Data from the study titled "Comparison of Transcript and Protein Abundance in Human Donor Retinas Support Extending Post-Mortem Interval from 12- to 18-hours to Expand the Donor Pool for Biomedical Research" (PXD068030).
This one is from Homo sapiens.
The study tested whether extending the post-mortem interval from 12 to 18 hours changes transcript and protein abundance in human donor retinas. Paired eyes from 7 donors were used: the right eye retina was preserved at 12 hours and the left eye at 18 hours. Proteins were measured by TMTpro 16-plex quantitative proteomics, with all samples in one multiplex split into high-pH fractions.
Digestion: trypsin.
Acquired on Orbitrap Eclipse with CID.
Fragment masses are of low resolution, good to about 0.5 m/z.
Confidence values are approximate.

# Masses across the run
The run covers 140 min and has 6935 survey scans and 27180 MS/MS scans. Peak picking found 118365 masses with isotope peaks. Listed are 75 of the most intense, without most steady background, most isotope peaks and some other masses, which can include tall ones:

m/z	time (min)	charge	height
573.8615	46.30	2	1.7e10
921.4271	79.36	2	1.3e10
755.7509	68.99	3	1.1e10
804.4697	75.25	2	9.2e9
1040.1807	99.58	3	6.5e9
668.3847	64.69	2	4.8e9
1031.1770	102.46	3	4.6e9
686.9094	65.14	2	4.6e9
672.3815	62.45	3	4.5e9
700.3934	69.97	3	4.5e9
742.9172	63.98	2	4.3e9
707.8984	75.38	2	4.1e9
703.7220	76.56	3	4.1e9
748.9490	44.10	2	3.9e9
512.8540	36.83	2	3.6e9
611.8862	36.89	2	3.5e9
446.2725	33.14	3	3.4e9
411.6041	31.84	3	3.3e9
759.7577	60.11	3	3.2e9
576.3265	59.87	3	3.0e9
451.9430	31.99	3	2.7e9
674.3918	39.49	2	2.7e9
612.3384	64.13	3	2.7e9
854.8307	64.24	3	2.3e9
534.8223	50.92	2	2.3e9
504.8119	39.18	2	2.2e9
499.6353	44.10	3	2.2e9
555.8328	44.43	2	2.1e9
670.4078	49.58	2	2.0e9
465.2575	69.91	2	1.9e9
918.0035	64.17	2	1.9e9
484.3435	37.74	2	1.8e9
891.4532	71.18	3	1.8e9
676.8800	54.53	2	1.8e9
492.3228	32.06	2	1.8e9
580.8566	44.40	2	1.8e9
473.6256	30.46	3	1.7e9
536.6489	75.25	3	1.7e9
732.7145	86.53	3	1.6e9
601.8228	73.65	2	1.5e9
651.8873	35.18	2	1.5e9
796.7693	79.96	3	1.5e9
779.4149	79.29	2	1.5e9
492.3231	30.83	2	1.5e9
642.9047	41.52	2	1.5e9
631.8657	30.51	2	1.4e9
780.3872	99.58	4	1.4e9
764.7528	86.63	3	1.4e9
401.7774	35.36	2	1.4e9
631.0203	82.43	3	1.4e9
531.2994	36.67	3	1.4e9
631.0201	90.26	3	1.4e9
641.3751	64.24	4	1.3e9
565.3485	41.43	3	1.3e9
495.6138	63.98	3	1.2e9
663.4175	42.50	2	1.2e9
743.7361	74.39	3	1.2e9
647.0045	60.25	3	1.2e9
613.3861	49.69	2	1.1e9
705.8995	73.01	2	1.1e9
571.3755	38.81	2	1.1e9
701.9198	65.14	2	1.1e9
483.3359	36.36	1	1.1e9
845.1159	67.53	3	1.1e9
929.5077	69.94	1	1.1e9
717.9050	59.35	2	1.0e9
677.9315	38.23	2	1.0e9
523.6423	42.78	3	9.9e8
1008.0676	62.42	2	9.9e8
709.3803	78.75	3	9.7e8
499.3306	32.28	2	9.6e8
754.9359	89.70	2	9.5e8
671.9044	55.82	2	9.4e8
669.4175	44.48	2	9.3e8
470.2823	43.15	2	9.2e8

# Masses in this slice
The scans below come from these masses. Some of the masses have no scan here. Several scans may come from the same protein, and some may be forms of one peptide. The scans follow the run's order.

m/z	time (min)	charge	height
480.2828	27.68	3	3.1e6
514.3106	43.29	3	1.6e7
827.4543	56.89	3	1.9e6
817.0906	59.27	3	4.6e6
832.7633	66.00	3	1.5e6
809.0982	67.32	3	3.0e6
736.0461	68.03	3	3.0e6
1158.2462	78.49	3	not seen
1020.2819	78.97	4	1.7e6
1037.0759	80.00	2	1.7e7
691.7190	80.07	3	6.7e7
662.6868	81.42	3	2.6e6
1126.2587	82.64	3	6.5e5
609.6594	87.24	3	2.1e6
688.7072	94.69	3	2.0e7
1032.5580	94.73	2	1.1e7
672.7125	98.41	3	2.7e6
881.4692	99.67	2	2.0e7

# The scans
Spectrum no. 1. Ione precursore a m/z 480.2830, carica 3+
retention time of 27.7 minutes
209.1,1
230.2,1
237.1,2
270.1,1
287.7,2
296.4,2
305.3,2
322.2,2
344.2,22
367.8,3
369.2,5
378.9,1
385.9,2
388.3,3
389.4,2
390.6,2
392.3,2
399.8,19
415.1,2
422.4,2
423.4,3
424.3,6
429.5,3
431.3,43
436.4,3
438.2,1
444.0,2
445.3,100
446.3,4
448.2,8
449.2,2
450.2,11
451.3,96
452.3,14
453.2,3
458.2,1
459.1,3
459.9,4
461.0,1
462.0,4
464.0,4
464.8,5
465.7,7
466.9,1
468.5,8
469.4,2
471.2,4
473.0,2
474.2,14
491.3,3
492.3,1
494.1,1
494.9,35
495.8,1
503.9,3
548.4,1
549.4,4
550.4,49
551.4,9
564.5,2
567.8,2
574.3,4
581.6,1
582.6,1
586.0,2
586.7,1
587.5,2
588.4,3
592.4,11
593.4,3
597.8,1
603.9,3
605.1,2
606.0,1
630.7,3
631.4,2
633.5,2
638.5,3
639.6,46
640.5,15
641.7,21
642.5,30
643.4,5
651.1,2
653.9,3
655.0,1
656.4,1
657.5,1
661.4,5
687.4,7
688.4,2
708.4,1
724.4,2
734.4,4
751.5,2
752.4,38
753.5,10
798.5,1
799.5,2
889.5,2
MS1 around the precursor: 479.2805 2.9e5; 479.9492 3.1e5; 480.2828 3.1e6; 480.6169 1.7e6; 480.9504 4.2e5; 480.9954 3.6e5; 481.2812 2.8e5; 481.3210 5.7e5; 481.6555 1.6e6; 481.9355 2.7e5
Peaks accounted for: 451.3 y1, 550.4 y2, 687.4 y3, 424.3 y4^2+, 491.3 b2, 592.4 b3, 752.4 b4, 889.5 b5, 445.3 b5^2+, 494.9 b6^2+, 574.3 b3-H2O, 734.4 b4-H2O, 452.3 y1 13C, 492.3 b2 13C, 551.4 y2 13C, 593.4 b3 13C, 688.4 y3 13C, 753.5 b4 13C
Putative peptide: [TMTpro]-SVTC[Carbamidomethyl]HVK[TMTpro] (99%)
Protein: Immunoglobulin heavy constant alpha 1 (IGHA1, P01876) (or a close relative)

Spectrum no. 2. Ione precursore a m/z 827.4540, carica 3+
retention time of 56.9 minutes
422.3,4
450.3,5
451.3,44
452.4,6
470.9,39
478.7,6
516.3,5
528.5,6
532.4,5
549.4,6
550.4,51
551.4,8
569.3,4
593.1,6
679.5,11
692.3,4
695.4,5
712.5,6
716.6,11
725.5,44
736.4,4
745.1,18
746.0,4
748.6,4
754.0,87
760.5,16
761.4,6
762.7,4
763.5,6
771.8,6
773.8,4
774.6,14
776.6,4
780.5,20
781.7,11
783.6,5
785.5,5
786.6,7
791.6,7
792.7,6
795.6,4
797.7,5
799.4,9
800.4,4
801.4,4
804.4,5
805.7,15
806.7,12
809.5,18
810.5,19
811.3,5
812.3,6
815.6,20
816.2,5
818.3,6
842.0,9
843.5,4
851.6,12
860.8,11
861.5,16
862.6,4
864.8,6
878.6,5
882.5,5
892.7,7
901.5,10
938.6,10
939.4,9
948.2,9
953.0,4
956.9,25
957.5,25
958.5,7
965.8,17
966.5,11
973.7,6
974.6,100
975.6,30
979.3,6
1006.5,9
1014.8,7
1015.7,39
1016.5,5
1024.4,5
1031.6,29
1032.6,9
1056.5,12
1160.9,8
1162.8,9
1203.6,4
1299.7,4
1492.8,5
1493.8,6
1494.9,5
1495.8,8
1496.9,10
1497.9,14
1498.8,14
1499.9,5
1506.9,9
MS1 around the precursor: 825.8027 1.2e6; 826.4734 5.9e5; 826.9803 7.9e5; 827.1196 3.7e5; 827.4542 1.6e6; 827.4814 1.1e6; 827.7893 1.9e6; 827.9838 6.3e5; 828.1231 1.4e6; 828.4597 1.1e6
Peaks accounted for: 451.3 y1, 550.4 y2, 679.5 y3, 780.5 y4, 851.6 y5, 938.6 y6, 725.5 y11^2+, 1506.9 y12, 754.0 y12^2+, 810.5 y13^2+, 860.8 y14^2+, 760.5 b5, 861.5 b6, 974.6 b7, 1031.6 b8, 1299.7 b11, 815.6 b14^2+, 901.5 b16^2+, 1015.7 b18^2+, 716.6 y11-H2O^2+, 745.1 y12-H2O^2+, 843.5 b6-H2O, 842.0 b15-H2O^2+, 1006.5 b18-H2O^2+, 965.8 b17^2+ or y16^2+, 452.4 y1 13C, 551.4 y2 13C, 761.4 b5 13C, 781.7 y4 13C, 862.6 b6 13C, 975.6 b7 13C, 1032.6 b8 13C
Putative peptide: [TMTpro]-TGSPLTIGPGNDQSATEVK[TMTpro] (99%)
Protein: SH3-containing GRB2-like protein 3-interacting protein 1 (SGIP1, Q9BQI5)

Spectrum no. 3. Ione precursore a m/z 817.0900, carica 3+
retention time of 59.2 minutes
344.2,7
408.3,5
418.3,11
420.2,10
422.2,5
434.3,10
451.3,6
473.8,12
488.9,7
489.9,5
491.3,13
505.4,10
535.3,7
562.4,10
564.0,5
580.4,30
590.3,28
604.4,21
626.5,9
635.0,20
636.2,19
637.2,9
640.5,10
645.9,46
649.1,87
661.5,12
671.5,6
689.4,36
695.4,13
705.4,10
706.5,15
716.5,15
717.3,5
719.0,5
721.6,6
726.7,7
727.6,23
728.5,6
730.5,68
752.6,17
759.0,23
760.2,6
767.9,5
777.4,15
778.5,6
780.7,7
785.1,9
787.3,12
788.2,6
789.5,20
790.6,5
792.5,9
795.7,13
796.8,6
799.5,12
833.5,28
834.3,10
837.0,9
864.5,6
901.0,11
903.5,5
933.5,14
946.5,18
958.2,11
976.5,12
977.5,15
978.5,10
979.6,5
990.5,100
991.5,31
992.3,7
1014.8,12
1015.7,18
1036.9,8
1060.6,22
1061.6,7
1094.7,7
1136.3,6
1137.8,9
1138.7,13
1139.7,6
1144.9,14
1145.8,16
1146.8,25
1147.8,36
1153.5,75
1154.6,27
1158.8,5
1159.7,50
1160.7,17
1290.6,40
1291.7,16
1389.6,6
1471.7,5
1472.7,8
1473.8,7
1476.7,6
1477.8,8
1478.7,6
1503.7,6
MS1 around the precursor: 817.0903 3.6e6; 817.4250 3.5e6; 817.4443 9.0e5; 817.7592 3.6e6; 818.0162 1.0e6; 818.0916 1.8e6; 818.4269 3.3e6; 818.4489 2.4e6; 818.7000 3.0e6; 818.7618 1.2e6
Peaks accounted for: 422.2 y3, 535.3 y4, 777.4 y6, 933.5 y8, 990.5 y9, 1153.5 y10, 1290.6 y11, 645.9 y11^2+, 1389.6 y12, 695.4 y12^2+, 1503.7 y13, 752.6 y13^2+, 1015.7 y18^2+, 420.2 b1, 491.3 b2, 604.4 b3, 705.4 b4, 833.5 b5, 946.5 b6, 1060.6 b7, 1159.7 b8, 580.4 b8^2+, 649.1 b9^2+, 730.5 b10^2+, 759.0 b11^2+, 787.3 b12^2+, 837.0 b13^2+, 901.0 b14^2+, 958.2 b15^2+, 1014.8 b16^2+, 1094.7 b17^2+, 834.3 b5 13C, 991.5 y9 13C, 1061.6 b7 13C, 1154.6 y10 13C, 1160.7 b8 13C, 1291.7 y11 13C
Putative peptide: [TMTpro]-DALTQINVHYGGVQNLC[Carbamidomethyl]SR (99%)
Protein: Plasma membrane calcium-transporting ATPase 4 (ATP2B4, P23634)

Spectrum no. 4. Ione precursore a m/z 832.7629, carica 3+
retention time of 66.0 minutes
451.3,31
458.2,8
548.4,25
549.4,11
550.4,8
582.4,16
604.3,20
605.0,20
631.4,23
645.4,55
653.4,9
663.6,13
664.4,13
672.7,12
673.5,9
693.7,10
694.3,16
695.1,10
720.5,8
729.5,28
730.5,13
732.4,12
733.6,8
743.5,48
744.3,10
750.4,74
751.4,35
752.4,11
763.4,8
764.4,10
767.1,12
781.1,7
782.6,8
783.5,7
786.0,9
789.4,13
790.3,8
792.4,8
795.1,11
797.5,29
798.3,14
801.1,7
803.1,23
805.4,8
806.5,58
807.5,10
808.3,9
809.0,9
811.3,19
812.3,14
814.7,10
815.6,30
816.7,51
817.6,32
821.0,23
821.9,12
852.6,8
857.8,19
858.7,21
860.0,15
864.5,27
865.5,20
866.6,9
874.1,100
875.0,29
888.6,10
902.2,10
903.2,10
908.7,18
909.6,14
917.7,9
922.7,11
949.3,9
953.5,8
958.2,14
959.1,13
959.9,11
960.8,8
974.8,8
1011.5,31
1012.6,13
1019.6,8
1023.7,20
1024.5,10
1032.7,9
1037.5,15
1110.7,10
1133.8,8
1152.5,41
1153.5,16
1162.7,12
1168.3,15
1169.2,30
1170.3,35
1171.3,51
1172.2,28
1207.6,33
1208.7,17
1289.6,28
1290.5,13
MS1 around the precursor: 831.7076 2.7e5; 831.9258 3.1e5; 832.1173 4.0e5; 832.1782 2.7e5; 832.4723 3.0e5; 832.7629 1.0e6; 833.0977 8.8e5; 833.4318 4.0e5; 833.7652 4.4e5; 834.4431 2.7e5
Peaks accounted for: 451.3 y1, 582.4 y2, 653.4 y3, 750.4 y4, 864.5 y5, 1011.5 y6, 1110.7 y7, 1207.6 y8, 604.3 y8^2+, 795.1 y11^2+, 902.2 y13^2+, 694.3 b3, 1037.5 b6, 1152.5 b7, 1289.6 b8, 645.4 b8^2+, 743.5 b10^2+, 816.7 b11^2+, 874.1 b12^2+, 922.7 b13^2+, 732.4 y4-H2O, 751.4 y4 13C, 1012.6 y6 13C, 1153.5 b7 13C, 1208.7 y8 13C, 1290.5 b8 13C
Putative peptide: [TMTpro]-EMETLEDHPVFNPAMK[TMTpro] (99%)
Protein: ATP-dependent RNA helicase DHX29 (DHX29, Q7Z478)

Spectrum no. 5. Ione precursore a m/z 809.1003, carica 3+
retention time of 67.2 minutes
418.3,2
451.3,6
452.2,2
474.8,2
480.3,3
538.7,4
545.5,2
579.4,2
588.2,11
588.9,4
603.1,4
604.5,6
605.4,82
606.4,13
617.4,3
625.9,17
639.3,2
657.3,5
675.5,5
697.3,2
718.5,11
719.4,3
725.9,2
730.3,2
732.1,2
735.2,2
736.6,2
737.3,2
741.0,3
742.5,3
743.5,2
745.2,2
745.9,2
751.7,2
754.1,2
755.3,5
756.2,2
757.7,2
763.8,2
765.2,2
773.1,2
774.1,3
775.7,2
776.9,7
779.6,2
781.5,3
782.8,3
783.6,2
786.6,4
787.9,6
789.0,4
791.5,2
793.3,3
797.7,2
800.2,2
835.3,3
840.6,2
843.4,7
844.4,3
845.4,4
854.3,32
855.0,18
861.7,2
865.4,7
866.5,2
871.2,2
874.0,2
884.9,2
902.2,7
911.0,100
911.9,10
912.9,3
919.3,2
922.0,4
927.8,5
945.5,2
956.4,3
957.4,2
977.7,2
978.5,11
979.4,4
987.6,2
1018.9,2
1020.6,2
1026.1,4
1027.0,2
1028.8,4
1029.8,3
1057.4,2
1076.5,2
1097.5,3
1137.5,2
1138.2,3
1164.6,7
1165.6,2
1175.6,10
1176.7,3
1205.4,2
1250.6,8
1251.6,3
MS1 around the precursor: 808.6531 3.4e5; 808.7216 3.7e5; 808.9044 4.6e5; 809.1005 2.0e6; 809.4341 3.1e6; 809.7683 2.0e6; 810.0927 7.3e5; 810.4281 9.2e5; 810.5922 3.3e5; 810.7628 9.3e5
Peaks accounted for: 451.3 y1, 605.4 y3, 718.5 y4, 865.4 b5, 978.5 b6, 1164.6 b8, 854.3 b15^2+, 911.0 b16^2+, 452.2 y1 13C, 606.4 y3 13C, 719.4 y4 13C, 866.5 b5 13C, 979.4 b6 13C, 1165.6 b8 13C
Putative peptide: [TMTpro]-EAC[Carbamidomethyl]TVLGEGGDSGGLIPGK[TMTpro] (90%)
Protein: HEAT repeat-containing protein 5B (HEATR5B, Q9P2D3)

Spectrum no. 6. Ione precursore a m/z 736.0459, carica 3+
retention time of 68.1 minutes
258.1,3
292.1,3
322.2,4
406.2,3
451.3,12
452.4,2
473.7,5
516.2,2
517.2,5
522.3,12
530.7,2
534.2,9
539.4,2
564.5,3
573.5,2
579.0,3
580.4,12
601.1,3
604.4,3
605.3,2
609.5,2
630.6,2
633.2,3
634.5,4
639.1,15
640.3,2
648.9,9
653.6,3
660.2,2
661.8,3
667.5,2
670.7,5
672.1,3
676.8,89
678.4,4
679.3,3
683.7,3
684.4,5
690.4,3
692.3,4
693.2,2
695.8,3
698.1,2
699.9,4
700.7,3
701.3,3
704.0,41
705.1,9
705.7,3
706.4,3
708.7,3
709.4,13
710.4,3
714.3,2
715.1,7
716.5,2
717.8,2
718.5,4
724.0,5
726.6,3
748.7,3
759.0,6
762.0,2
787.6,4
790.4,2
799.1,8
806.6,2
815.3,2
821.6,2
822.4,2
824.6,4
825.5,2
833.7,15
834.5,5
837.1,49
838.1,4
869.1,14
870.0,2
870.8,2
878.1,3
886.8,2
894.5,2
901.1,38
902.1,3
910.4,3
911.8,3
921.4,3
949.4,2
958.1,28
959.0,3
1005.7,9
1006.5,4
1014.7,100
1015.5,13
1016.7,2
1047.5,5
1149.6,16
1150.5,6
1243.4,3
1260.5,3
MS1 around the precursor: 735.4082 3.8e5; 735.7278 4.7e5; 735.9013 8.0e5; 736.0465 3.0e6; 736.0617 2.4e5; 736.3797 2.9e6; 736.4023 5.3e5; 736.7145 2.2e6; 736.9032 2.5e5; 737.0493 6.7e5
Compared with scan 3, the neutral mass is about 243.13 Da lighter. Recurring here: scan 3's b3, b5, b8^2+, b9^2+, b13^2+, b14^2+, b15^2+ and b16^2+. Moved by the same mass: that scan's y4 to 292.1 (y2 here), y6 to 534.2 (y4 here), y8 to 690.4 (y6 here), y10 to 910.4 (y8 here), y11 to 1047.5 (y9 here).
Peaks accounted for: 292.1 y2, 406.2 y3, 534.2 y4, 633.2 y5, 690.4 y6, 910.4 y8, 1047.5 y9, 1260.5 y11, 604.4 b3, 833.7 b5, 580.4 b8^2+, 648.9 b9^2+, 837.1 b13^2+, 901.1 b14^2+, 958.1 b15^2+, 1014.7 b16^2+, 1005.7 b16-H2O^2+, 834.5 b5 13C
Putative peptide: [TMTpro]-DALTQINVHYGGVQNLC[Carbamidomethyl] (99%)
Protein: Plasma membrane calcium-transporting ATPase 4 (ATP2B4, P23634)

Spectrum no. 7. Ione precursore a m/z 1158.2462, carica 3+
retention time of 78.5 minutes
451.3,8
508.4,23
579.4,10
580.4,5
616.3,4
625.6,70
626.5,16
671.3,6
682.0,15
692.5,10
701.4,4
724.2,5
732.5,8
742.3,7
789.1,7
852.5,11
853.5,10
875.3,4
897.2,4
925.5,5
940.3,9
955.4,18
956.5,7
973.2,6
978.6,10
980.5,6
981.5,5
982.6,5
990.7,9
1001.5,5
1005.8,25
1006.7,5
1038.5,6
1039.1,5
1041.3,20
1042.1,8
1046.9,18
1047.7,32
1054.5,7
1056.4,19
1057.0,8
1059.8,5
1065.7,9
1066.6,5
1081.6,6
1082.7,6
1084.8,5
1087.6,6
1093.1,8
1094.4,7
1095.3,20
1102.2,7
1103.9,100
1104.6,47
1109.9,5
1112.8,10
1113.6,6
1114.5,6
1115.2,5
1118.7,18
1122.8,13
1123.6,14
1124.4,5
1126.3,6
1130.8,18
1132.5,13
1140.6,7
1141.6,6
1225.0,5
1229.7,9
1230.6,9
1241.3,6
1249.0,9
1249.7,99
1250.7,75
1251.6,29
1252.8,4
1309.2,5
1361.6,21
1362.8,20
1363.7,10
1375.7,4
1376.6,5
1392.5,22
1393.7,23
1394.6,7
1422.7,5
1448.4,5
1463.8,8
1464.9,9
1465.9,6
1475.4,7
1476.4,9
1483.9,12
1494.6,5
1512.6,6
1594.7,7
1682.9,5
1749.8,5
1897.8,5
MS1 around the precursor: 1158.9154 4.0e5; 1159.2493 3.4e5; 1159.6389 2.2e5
Peaks accounted for: 451.3 y1, 508.4 y2, 579.4 y3, 692.5 y4, 852.5 y5, 980.5 y6, 1081.6 y7, 1249.7 y9, 625.6 y9^2+, 682.0 y10^2+, 1463.8 y11, 732.5 y11^2+, 940.3 y15^2+, 990.7 y16^2+, 1041.3 y17^2+, 1122.8 y18^2+, 671.3 b6, 1001.5 b10, 1229.7 b12, 1392.5 b13, 1594.7 b15, 1005.8 b19^2+, 1056.4 b20^2+, 1112.8 b21^2+, 1103.9 b21-H2O^2+, 580.4 y3 13C, 981.5 y6 13C, 1230.6 b12 13C, 1250.7 y9 13C, 1464.9 y11 13C
Putative peptide: NFPPSQDASGDLYTTSSQLTLPATQC[Carbamidomethyl]LAGK[TMTpro] (99%)
Protein: Immunoglobulin heavy constant alpha 1 (IGHA1, P01876)

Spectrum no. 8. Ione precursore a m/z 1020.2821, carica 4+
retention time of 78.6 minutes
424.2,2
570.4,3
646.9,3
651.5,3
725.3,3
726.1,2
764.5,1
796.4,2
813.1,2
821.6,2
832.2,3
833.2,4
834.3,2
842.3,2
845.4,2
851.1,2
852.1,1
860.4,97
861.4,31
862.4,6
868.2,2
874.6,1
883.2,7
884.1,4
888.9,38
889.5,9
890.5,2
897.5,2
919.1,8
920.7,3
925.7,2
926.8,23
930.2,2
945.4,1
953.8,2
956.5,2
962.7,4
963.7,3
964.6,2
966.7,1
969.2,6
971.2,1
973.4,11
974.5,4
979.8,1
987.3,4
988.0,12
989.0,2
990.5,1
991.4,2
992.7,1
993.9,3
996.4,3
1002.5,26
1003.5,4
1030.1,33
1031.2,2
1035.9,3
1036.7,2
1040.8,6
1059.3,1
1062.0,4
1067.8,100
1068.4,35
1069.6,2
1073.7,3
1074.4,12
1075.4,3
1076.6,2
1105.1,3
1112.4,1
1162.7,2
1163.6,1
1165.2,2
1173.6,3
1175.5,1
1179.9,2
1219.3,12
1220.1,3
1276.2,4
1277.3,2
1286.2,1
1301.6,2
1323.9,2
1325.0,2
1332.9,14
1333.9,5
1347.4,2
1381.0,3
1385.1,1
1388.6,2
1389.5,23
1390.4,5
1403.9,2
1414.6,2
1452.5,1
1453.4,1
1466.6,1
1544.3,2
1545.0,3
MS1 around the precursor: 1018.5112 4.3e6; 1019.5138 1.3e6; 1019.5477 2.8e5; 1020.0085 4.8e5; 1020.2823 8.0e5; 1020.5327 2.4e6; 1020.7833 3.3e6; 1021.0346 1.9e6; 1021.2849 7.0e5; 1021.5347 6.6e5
Peaks accounted for: 860.4 y7, 973.4 y8, 1074.4 y9, 1173.6 y10, 1301.6 y11, 651.5 y11^2+, 570.4 b5^2+, 833.2 b10^2+, 919.1 b12^2+, 962.7 b13^2+, 1105.1 b16^2+, 1219.3 b18^2+, 1276.2 b19^2+, 1332.9 b20^2+, 1389.5 b21^2+, 926.8 y16-H2O^2+ or y16-NH3^2+, 861.4 y7 13C, 974.5 y8 13C, 1075.4 y9 13C
Putative peptide: [TMTpro]-K[TMTpro]IN[Deamidated]SSPNVNTTASGVEDLNIIQVTIPDDDNER (40%) / [TMTpro]-K[TMTpro]INSSPN[Deamidated]VNTTASGVEDLNIIQVTIPDDDNER (35%) / [TMTpro]-K[TMTpro]INSSPNVN[Deamidated]TTASGVEDLNIIQVTIPDDDNER (15%)
Protein: General transcription factor II-I (GTF2I, P78347)

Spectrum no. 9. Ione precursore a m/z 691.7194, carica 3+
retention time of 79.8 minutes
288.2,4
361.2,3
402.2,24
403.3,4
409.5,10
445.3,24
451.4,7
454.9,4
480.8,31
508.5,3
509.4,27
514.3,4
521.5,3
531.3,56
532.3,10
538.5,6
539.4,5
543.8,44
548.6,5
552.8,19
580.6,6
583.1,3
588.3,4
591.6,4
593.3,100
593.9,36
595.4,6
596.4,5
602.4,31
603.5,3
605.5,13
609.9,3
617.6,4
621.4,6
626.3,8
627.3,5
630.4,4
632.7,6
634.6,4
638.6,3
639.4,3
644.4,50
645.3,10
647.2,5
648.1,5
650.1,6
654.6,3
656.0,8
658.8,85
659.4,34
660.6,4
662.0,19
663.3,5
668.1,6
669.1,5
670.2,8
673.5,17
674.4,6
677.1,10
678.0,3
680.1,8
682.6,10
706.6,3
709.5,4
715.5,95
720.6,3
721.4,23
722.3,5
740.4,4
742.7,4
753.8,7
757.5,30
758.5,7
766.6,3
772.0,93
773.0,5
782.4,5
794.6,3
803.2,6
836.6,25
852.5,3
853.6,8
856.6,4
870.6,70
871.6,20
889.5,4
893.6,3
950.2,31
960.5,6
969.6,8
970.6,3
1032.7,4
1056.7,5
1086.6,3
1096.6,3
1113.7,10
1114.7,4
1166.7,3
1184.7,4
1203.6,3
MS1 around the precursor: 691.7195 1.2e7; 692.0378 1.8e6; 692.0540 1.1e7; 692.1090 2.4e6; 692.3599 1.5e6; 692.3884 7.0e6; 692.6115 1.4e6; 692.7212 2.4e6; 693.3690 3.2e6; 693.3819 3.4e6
Peaks accounted for: 288.2 y2, 402.2 y3, 531.3 y4, 644.4 y5, 757.5 y6, 870.6 y7, 969.6 y8, 1056.7 y9, 1113.7 y10, 1184.7 y11, 677.1 y13^2+, 721.4 b4, 889.5 b6, 445.3 b6^2+, 960.5 b7, 480.8 b7^2+, 509.4 b8^2+, 552.8 b9^2+, 1203.6 b10, 602.4 b10^2+, 658.8 b11^2+, 715.5 b12^2+, 772.0 b13^2+, 836.6 b14^2+, 950.2 b16^2+, 514.3 y4-NH3, 740.4 y6-NH3, 1086.6 b9-H2O, 543.8 b9-H2O^2+, 593.3 y11^2+ or b10-H2O^2+, 403.3 y3 13C, 532.3 y4 13C, 645.3 y5 13C, 722.3 b4 13C, 758.5 y6 13C, 871.6 y7 13C, 970.6 y8 13C, 1114.7 y10 13C
Putative peptide: [TMTpro]-AC[Carbamidomethyl]ANPAAGSVILLENLR (99%)
Protein: Phosphoglycerate kinase 1 (PGK1, P00558)

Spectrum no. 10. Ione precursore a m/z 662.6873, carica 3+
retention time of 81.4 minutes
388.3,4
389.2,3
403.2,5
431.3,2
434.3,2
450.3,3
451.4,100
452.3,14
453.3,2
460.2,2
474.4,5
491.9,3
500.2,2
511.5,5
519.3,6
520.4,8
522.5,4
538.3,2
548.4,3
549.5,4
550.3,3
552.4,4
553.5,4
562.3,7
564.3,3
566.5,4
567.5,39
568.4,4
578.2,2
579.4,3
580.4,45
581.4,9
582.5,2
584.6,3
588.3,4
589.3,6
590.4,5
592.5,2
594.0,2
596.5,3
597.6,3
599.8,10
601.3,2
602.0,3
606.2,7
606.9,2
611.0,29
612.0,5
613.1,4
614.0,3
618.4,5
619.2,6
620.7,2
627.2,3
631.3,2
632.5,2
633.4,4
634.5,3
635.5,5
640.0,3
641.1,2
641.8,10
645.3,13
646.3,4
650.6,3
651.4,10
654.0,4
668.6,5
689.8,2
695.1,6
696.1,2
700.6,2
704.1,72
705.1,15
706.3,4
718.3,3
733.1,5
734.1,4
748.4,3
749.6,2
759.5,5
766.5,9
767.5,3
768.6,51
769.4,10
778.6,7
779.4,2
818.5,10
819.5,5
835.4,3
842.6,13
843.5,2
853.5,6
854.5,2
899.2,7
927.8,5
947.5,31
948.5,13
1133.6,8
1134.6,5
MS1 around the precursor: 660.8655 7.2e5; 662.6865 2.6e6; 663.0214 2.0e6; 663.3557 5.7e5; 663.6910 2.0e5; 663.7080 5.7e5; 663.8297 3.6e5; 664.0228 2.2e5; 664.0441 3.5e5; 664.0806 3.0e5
Peaks accounted for: 451.4 y1, 580.4 y2, 651.4 y3, 766.5 y4, 853.5 y5, 520.4 y6^2+, 641.8 y8^2+, 519.3 b2, 818.5 b4, 947.5 b5, 1133.6 b6, 567.5 b6^2+, 611.0 b7^2+, 704.1 b9^2+, 768.6 b10^2+, 748.4 y4-H2O, 452.3 y1 13C, 581.4 y2 13C, 767.5 y4 13C, 819.5 b4 13C, 854.5 y5 13C, 948.5 b5 13C, 1134.6 b6 13C
Putative peptide: [TMTpro]-DVWLEWSDAEK[TMTpro] (99%)
Protein: ATP-dependent RNA helicase DHX29 (DHX29, Q7Z478)

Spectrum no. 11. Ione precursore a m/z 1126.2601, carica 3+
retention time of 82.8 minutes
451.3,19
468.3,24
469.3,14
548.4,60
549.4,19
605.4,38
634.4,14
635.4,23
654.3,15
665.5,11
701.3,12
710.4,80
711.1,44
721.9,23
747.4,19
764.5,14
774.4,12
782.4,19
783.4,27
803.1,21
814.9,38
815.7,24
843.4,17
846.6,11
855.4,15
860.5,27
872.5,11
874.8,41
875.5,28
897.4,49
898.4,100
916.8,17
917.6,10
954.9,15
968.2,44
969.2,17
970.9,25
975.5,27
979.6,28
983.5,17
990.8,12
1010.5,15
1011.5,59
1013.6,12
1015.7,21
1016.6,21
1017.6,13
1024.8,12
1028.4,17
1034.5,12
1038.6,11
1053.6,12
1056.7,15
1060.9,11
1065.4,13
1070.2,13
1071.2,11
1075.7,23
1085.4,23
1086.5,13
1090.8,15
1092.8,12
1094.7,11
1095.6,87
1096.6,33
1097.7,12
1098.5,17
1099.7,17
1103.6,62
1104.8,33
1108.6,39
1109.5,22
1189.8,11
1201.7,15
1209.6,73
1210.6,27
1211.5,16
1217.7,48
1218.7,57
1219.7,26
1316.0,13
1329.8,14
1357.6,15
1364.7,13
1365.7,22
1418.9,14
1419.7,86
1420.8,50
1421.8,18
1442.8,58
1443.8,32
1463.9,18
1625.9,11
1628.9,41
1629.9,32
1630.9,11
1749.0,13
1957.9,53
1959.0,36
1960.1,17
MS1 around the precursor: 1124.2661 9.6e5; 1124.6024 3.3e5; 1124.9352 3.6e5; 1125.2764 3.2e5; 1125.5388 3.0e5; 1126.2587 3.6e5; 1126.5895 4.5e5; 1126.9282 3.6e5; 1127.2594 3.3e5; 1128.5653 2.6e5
Peaks accounted for: 451.3 y1, 548.4 y2, 635.4 y3, 764.5 y4, 1095.6 y7, 1209.6 y8, 605.4 y8^2+, 1419.7 y10, 710.4 y10^2+, 803.1 y12^2+, 846.6 y13^2+, 1749.0 y14, 874.8 y14^2+, 968.2 y15^2+, 1024.8 y16^2+, 1201.7 y19^2+, 1316.0 y21^2+, 634.4 b3, 747.4 b4, 860.5 b5, 975.5 b6, 1103.6 b7, 1329.8 b9, 1442.8 b10, 1628.9 b11, 843.4 b12^2+, 1957.9 b15, 979.6 b15^2+, 1028.4 b16^2+, 1463.9 b24^2+, 1015.7 y16-H2O^2+, 549.4 y2 13C, 1096.6 y7 13C, 1104.8 b7 13C, 1210.6 y8 13C, 1420.8 y10 13C, 1443.8 b10 13C, 1629.9 b11 13C, 1959.0 b15 13C
Putative peptide: [TMTpro]-TEVLLDQPEIWGSGQPINPSM[Oxidation]ESPK[TMTpro] (99%)
Protein: SH3-containing GRB2-like protein 3-interacting protein 1 (SGIP1, Q9BQI5)

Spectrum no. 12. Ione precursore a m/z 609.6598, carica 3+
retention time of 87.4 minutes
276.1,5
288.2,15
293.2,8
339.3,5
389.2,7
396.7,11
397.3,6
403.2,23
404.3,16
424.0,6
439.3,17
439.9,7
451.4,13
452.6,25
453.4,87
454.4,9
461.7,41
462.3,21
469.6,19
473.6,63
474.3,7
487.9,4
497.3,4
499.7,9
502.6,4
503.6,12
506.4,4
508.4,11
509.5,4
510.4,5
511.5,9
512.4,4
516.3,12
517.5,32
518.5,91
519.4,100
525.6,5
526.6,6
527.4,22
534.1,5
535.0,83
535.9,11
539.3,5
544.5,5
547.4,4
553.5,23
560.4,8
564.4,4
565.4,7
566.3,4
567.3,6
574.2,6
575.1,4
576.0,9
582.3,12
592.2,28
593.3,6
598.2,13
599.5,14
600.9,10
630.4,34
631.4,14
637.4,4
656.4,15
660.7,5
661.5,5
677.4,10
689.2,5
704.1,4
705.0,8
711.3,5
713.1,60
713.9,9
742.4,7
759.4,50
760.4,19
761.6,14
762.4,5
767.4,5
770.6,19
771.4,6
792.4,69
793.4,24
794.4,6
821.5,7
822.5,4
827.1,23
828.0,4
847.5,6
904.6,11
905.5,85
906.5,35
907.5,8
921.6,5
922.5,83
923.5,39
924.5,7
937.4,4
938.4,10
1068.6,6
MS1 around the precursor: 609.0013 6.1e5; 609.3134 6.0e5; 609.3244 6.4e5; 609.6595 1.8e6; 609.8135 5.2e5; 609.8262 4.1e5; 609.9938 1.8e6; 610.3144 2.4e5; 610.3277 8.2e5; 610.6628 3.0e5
Peaks accounted for: 288.2 y2, 403.2 y3, 516.3 y4, 630.4 y5, 759.4 y6, 922.5 y7, 461.7 y7^2+, 518.5 y8^2+, 576.0 y9^2+, 517.5 b2, 677.4 b3, 792.4 b4, 905.5 b5, 1068.6 b6, 535.0 b6^2+, 599.5 b7^2+, 713.1 b9^2+, 770.6 b10^2+, 827.1 b11^2+, 631.4 y5 13C, 760.4 y6 13C, 793.4 b4 13C, 906.5 b5 13C, 923.5 y7 13C
Putative peptide: [TMTpro]-VIC[Carbamidomethyl]DIYENLDLR (99%)
Protein: Isoform 2 of Actin-binding LIM protein 3 (ABLIM3, O94929-2) (or a close relative)

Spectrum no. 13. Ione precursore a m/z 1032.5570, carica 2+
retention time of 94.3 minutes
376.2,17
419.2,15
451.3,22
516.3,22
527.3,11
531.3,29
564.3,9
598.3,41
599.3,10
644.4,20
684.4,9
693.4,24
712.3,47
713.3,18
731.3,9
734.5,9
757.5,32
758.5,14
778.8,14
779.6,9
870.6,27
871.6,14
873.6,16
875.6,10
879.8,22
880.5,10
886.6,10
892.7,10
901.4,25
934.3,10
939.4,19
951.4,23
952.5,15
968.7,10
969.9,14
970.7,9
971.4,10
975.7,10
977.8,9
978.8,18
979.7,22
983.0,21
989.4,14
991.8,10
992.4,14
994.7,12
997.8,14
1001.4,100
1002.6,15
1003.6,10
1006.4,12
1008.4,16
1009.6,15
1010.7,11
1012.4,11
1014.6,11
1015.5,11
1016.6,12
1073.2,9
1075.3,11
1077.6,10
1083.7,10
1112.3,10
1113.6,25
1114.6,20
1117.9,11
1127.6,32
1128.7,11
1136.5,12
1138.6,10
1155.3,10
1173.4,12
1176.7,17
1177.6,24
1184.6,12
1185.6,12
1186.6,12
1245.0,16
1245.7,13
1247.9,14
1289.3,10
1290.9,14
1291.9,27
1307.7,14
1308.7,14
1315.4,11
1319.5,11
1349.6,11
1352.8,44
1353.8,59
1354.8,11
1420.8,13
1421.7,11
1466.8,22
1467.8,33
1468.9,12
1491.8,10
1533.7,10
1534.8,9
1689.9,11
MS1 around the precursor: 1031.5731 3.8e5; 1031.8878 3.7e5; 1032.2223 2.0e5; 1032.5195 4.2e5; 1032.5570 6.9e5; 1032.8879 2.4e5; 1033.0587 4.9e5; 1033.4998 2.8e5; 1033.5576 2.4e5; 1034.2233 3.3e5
Compared with scan 9, this peptide measures about 9.04 Da lighter. Recurring here: scan 9's y4, y5, y6, y7, y10 and y11. Moved by the same mass: scan 9's b4 to 712.3, b6 to 880.5, b7 to 951.4.
Peaks accounted for: 531.3 y4, 644.4 y5, 757.5 y6, 870.6 y7, 1113.6 y10, 1184.6 y11, 1352.8 y13, 1466.8 y14, 376.2 b1, 527.3 b2, 598.3 b3, 712.3 b4, 880.5 b6, 951.4 b7, 1008.4 b8, 1307.7 b11, 1420.8 b12, 1077.6 b9-H2O, 1176.7 b10-H2O, 684.4 a4, 599.3 b3 13C, 713.3 b4 13C, 758.5 y6 13C, 871.6 y7 13C, 952.5 b7 13C, 1114.6 y10 13C, 1185.6 y11 13C, 1308.7 b11 13C, 1421.7 b12 13C
Putative peptide: [TMTpro]-AC[Trioxidation]ANPAAGSVILLENLR (90%)
Protein: Phosphoglycerate kinase 1 (PGK1, P00558)

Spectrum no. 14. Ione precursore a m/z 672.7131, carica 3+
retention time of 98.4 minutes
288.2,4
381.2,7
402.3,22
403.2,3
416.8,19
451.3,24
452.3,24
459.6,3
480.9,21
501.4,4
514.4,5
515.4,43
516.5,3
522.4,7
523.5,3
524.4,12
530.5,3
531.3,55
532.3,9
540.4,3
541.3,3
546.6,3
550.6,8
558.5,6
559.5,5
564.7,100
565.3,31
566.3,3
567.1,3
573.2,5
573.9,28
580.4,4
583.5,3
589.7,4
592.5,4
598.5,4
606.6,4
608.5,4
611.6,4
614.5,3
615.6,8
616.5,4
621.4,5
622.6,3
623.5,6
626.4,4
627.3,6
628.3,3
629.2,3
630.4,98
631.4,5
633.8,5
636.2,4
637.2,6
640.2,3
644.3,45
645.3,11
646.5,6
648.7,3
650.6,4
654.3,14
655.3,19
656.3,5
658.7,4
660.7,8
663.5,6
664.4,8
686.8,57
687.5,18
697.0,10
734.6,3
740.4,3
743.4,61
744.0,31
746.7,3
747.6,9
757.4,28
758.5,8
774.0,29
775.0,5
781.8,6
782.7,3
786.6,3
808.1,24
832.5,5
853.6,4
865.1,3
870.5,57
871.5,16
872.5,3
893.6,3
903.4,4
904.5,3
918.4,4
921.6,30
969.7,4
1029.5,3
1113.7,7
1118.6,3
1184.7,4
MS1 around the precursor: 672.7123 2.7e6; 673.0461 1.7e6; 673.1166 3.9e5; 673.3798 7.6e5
Relative to scan 9, the neutral mass is about 57.02 Da lighter. The peaks in common include scan 9's y3, y4, y5, y6, y7, y8, y10 and y11. Moved by the same mass, divided by the ion's charge: scan 9's b4 to 664.4, b6 to 832.5, b6^2+ to 416.8, b7 to 903.4, b7^2+ to 452.3.
Peaks accounted for: 288.2 y2, 402.3 y3, 531.3 y4, 644.3 y5, 757.4 y6, 870.5 y7, 969.7 y8, 1113.7 y10, 1184.7 y11, 664.4 b4, 832.5 b6, 416.8 b6^2+, 903.4 b7, 452.3 b7^2+, 480.9 b8^2+, 524.4 b9^2+, 573.9 b10^2+, 630.4 b11^2+, 686.8 b12^2+, 808.1 b14^2+, 921.6 b16^2+, 626.4 y5-H2O, 627.3 y5-NH3, 740.4 y6-NH3, 1029.5 b9-H2O, 515.4 b9-H2O^2+, 564.7 b10-H2O^2+, 451.3 a2, 743.4 b13^2+ or b5-H2O, 403.2 y3 13C, 645.3 y5 13C, 758.5 y6 13C, 871.5 y7 13C, 904.5 b7 13C
Putative peptide: [TMTpro]-ACANPAAGSVILLENLR (99%)
Protein: Phosphoglycerate kinase 1 (PGK1, P00558)

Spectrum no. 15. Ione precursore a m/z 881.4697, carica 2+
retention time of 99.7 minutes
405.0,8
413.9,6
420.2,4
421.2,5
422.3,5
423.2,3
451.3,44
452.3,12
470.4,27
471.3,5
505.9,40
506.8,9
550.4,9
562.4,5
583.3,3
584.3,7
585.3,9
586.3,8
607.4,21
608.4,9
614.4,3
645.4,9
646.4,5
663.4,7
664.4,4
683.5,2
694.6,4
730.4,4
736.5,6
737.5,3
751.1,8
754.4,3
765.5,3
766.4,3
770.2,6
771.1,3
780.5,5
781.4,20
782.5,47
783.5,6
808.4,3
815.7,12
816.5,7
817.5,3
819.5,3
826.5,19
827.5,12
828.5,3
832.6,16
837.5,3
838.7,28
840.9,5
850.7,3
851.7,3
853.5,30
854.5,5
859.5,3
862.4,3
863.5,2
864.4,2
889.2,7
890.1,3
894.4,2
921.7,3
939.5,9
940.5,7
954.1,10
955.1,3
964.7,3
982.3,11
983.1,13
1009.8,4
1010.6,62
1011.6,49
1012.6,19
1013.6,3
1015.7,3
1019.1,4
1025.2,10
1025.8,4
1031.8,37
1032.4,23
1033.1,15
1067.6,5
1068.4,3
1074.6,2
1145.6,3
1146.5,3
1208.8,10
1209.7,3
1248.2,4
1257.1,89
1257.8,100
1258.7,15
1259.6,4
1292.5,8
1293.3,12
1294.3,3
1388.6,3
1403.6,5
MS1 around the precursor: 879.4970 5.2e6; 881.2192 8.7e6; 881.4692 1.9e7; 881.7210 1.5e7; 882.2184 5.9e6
Peaks accounted for: -
Putative peptide: none found

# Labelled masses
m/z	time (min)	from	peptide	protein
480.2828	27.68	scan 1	[TMTpro]-SVTC[Carbamidomethyl]HVK[TMTpro]	IGHA1 (or a close relative)
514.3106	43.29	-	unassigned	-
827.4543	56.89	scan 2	[TMTpro]-TGSPLTIGPGNDQSATEVK[TMTpro]	SGIP1
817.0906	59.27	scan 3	[TMTpro]-DALTQINVHYGGVQNLC[Carbamidomethyl]SR	ATP2B4
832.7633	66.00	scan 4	[TMTpro]-EMETLEDHPVFNPAMK[TMTpro]	DHX29
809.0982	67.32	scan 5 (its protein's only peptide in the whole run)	[TMTpro]-EAC[Carbamidomethyl]TVLGEGGDSGGLIPGK[TMTpro]	HEATR5B (rests on one peptide)
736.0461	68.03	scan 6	[TMTpro]-DALTQINVHYGGVQNLC[Carbamidomethyl]	ATP2B4
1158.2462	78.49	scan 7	NFPPSQDASGDLYTTSSQLTLPATQC[Carbamidomethyl]LAGK[TMTpro]	IGHA1
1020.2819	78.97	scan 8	[TMTpro]-K[TMTpro]IN[Deamidated]SSPNVNTTASGVEDLNIIQVTIPDDDNER (site uncertain)	GTF2I
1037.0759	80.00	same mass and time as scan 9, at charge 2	[TMTpro]-AC[Carbamidomethyl]ANPAAGSVILLENLR	PGK1
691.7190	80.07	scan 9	[TMTpro]-AC[Carbamidomethyl]ANPAAGSVILLENLR	PGK1
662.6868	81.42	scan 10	[TMTpro]-DVWLEWSDAEK[TMTpro]	DHX29
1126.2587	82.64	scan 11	[TMTpro]-TEVLLDQPEIWGSGQPINPSM[Oxidation]ESPK[TMTpro]	SGIP1
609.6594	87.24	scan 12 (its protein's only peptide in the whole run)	[TMTpro]-VIC[Carbamidomethyl]DIYENLDLR	ABLIM3 (or a close relative) (rests on one peptide)
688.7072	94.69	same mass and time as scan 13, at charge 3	[TMTpro]-AC[Trioxidation]ANPAAGSVILLENLR	PGK1
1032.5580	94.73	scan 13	[TMTpro]-AC[Trioxidation]ANPAAGSVILLENLR	PGK1
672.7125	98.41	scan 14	[TMTpro]-ACANPAAGSVILLENLR	PGK1
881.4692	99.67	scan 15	unassigned	-

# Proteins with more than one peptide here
- Scans 1 and 7: 2 peptides of Immunoglobulin heavy constant alpha 1 (IGHA1, P01876). These scans cover residues 52-88 of its 398 residues. 1 of the peptides could also come from a close relative.
- Scans 2 and 11: 2 peptides of SH3-containing GRB2-like protein 3-interacting protein 1 (SGIP1, Q9BQI5). These scans cover residues 214-238 and 263-281 of its 828 residues.
- Scans 3 and 6: 2 peptides of Plasma membrane calcium-transporting ATPase 4 (ATP2B4, P23634). These scans cover residues 39-57 of its 1241 residues.
- Scans 4 and 10: 2 peptides of ATP-dependent RNA helicase DHX29 (DHX29, Q7Z478). These scans cover residues 303-318 and 464-474 of its 1369 residues.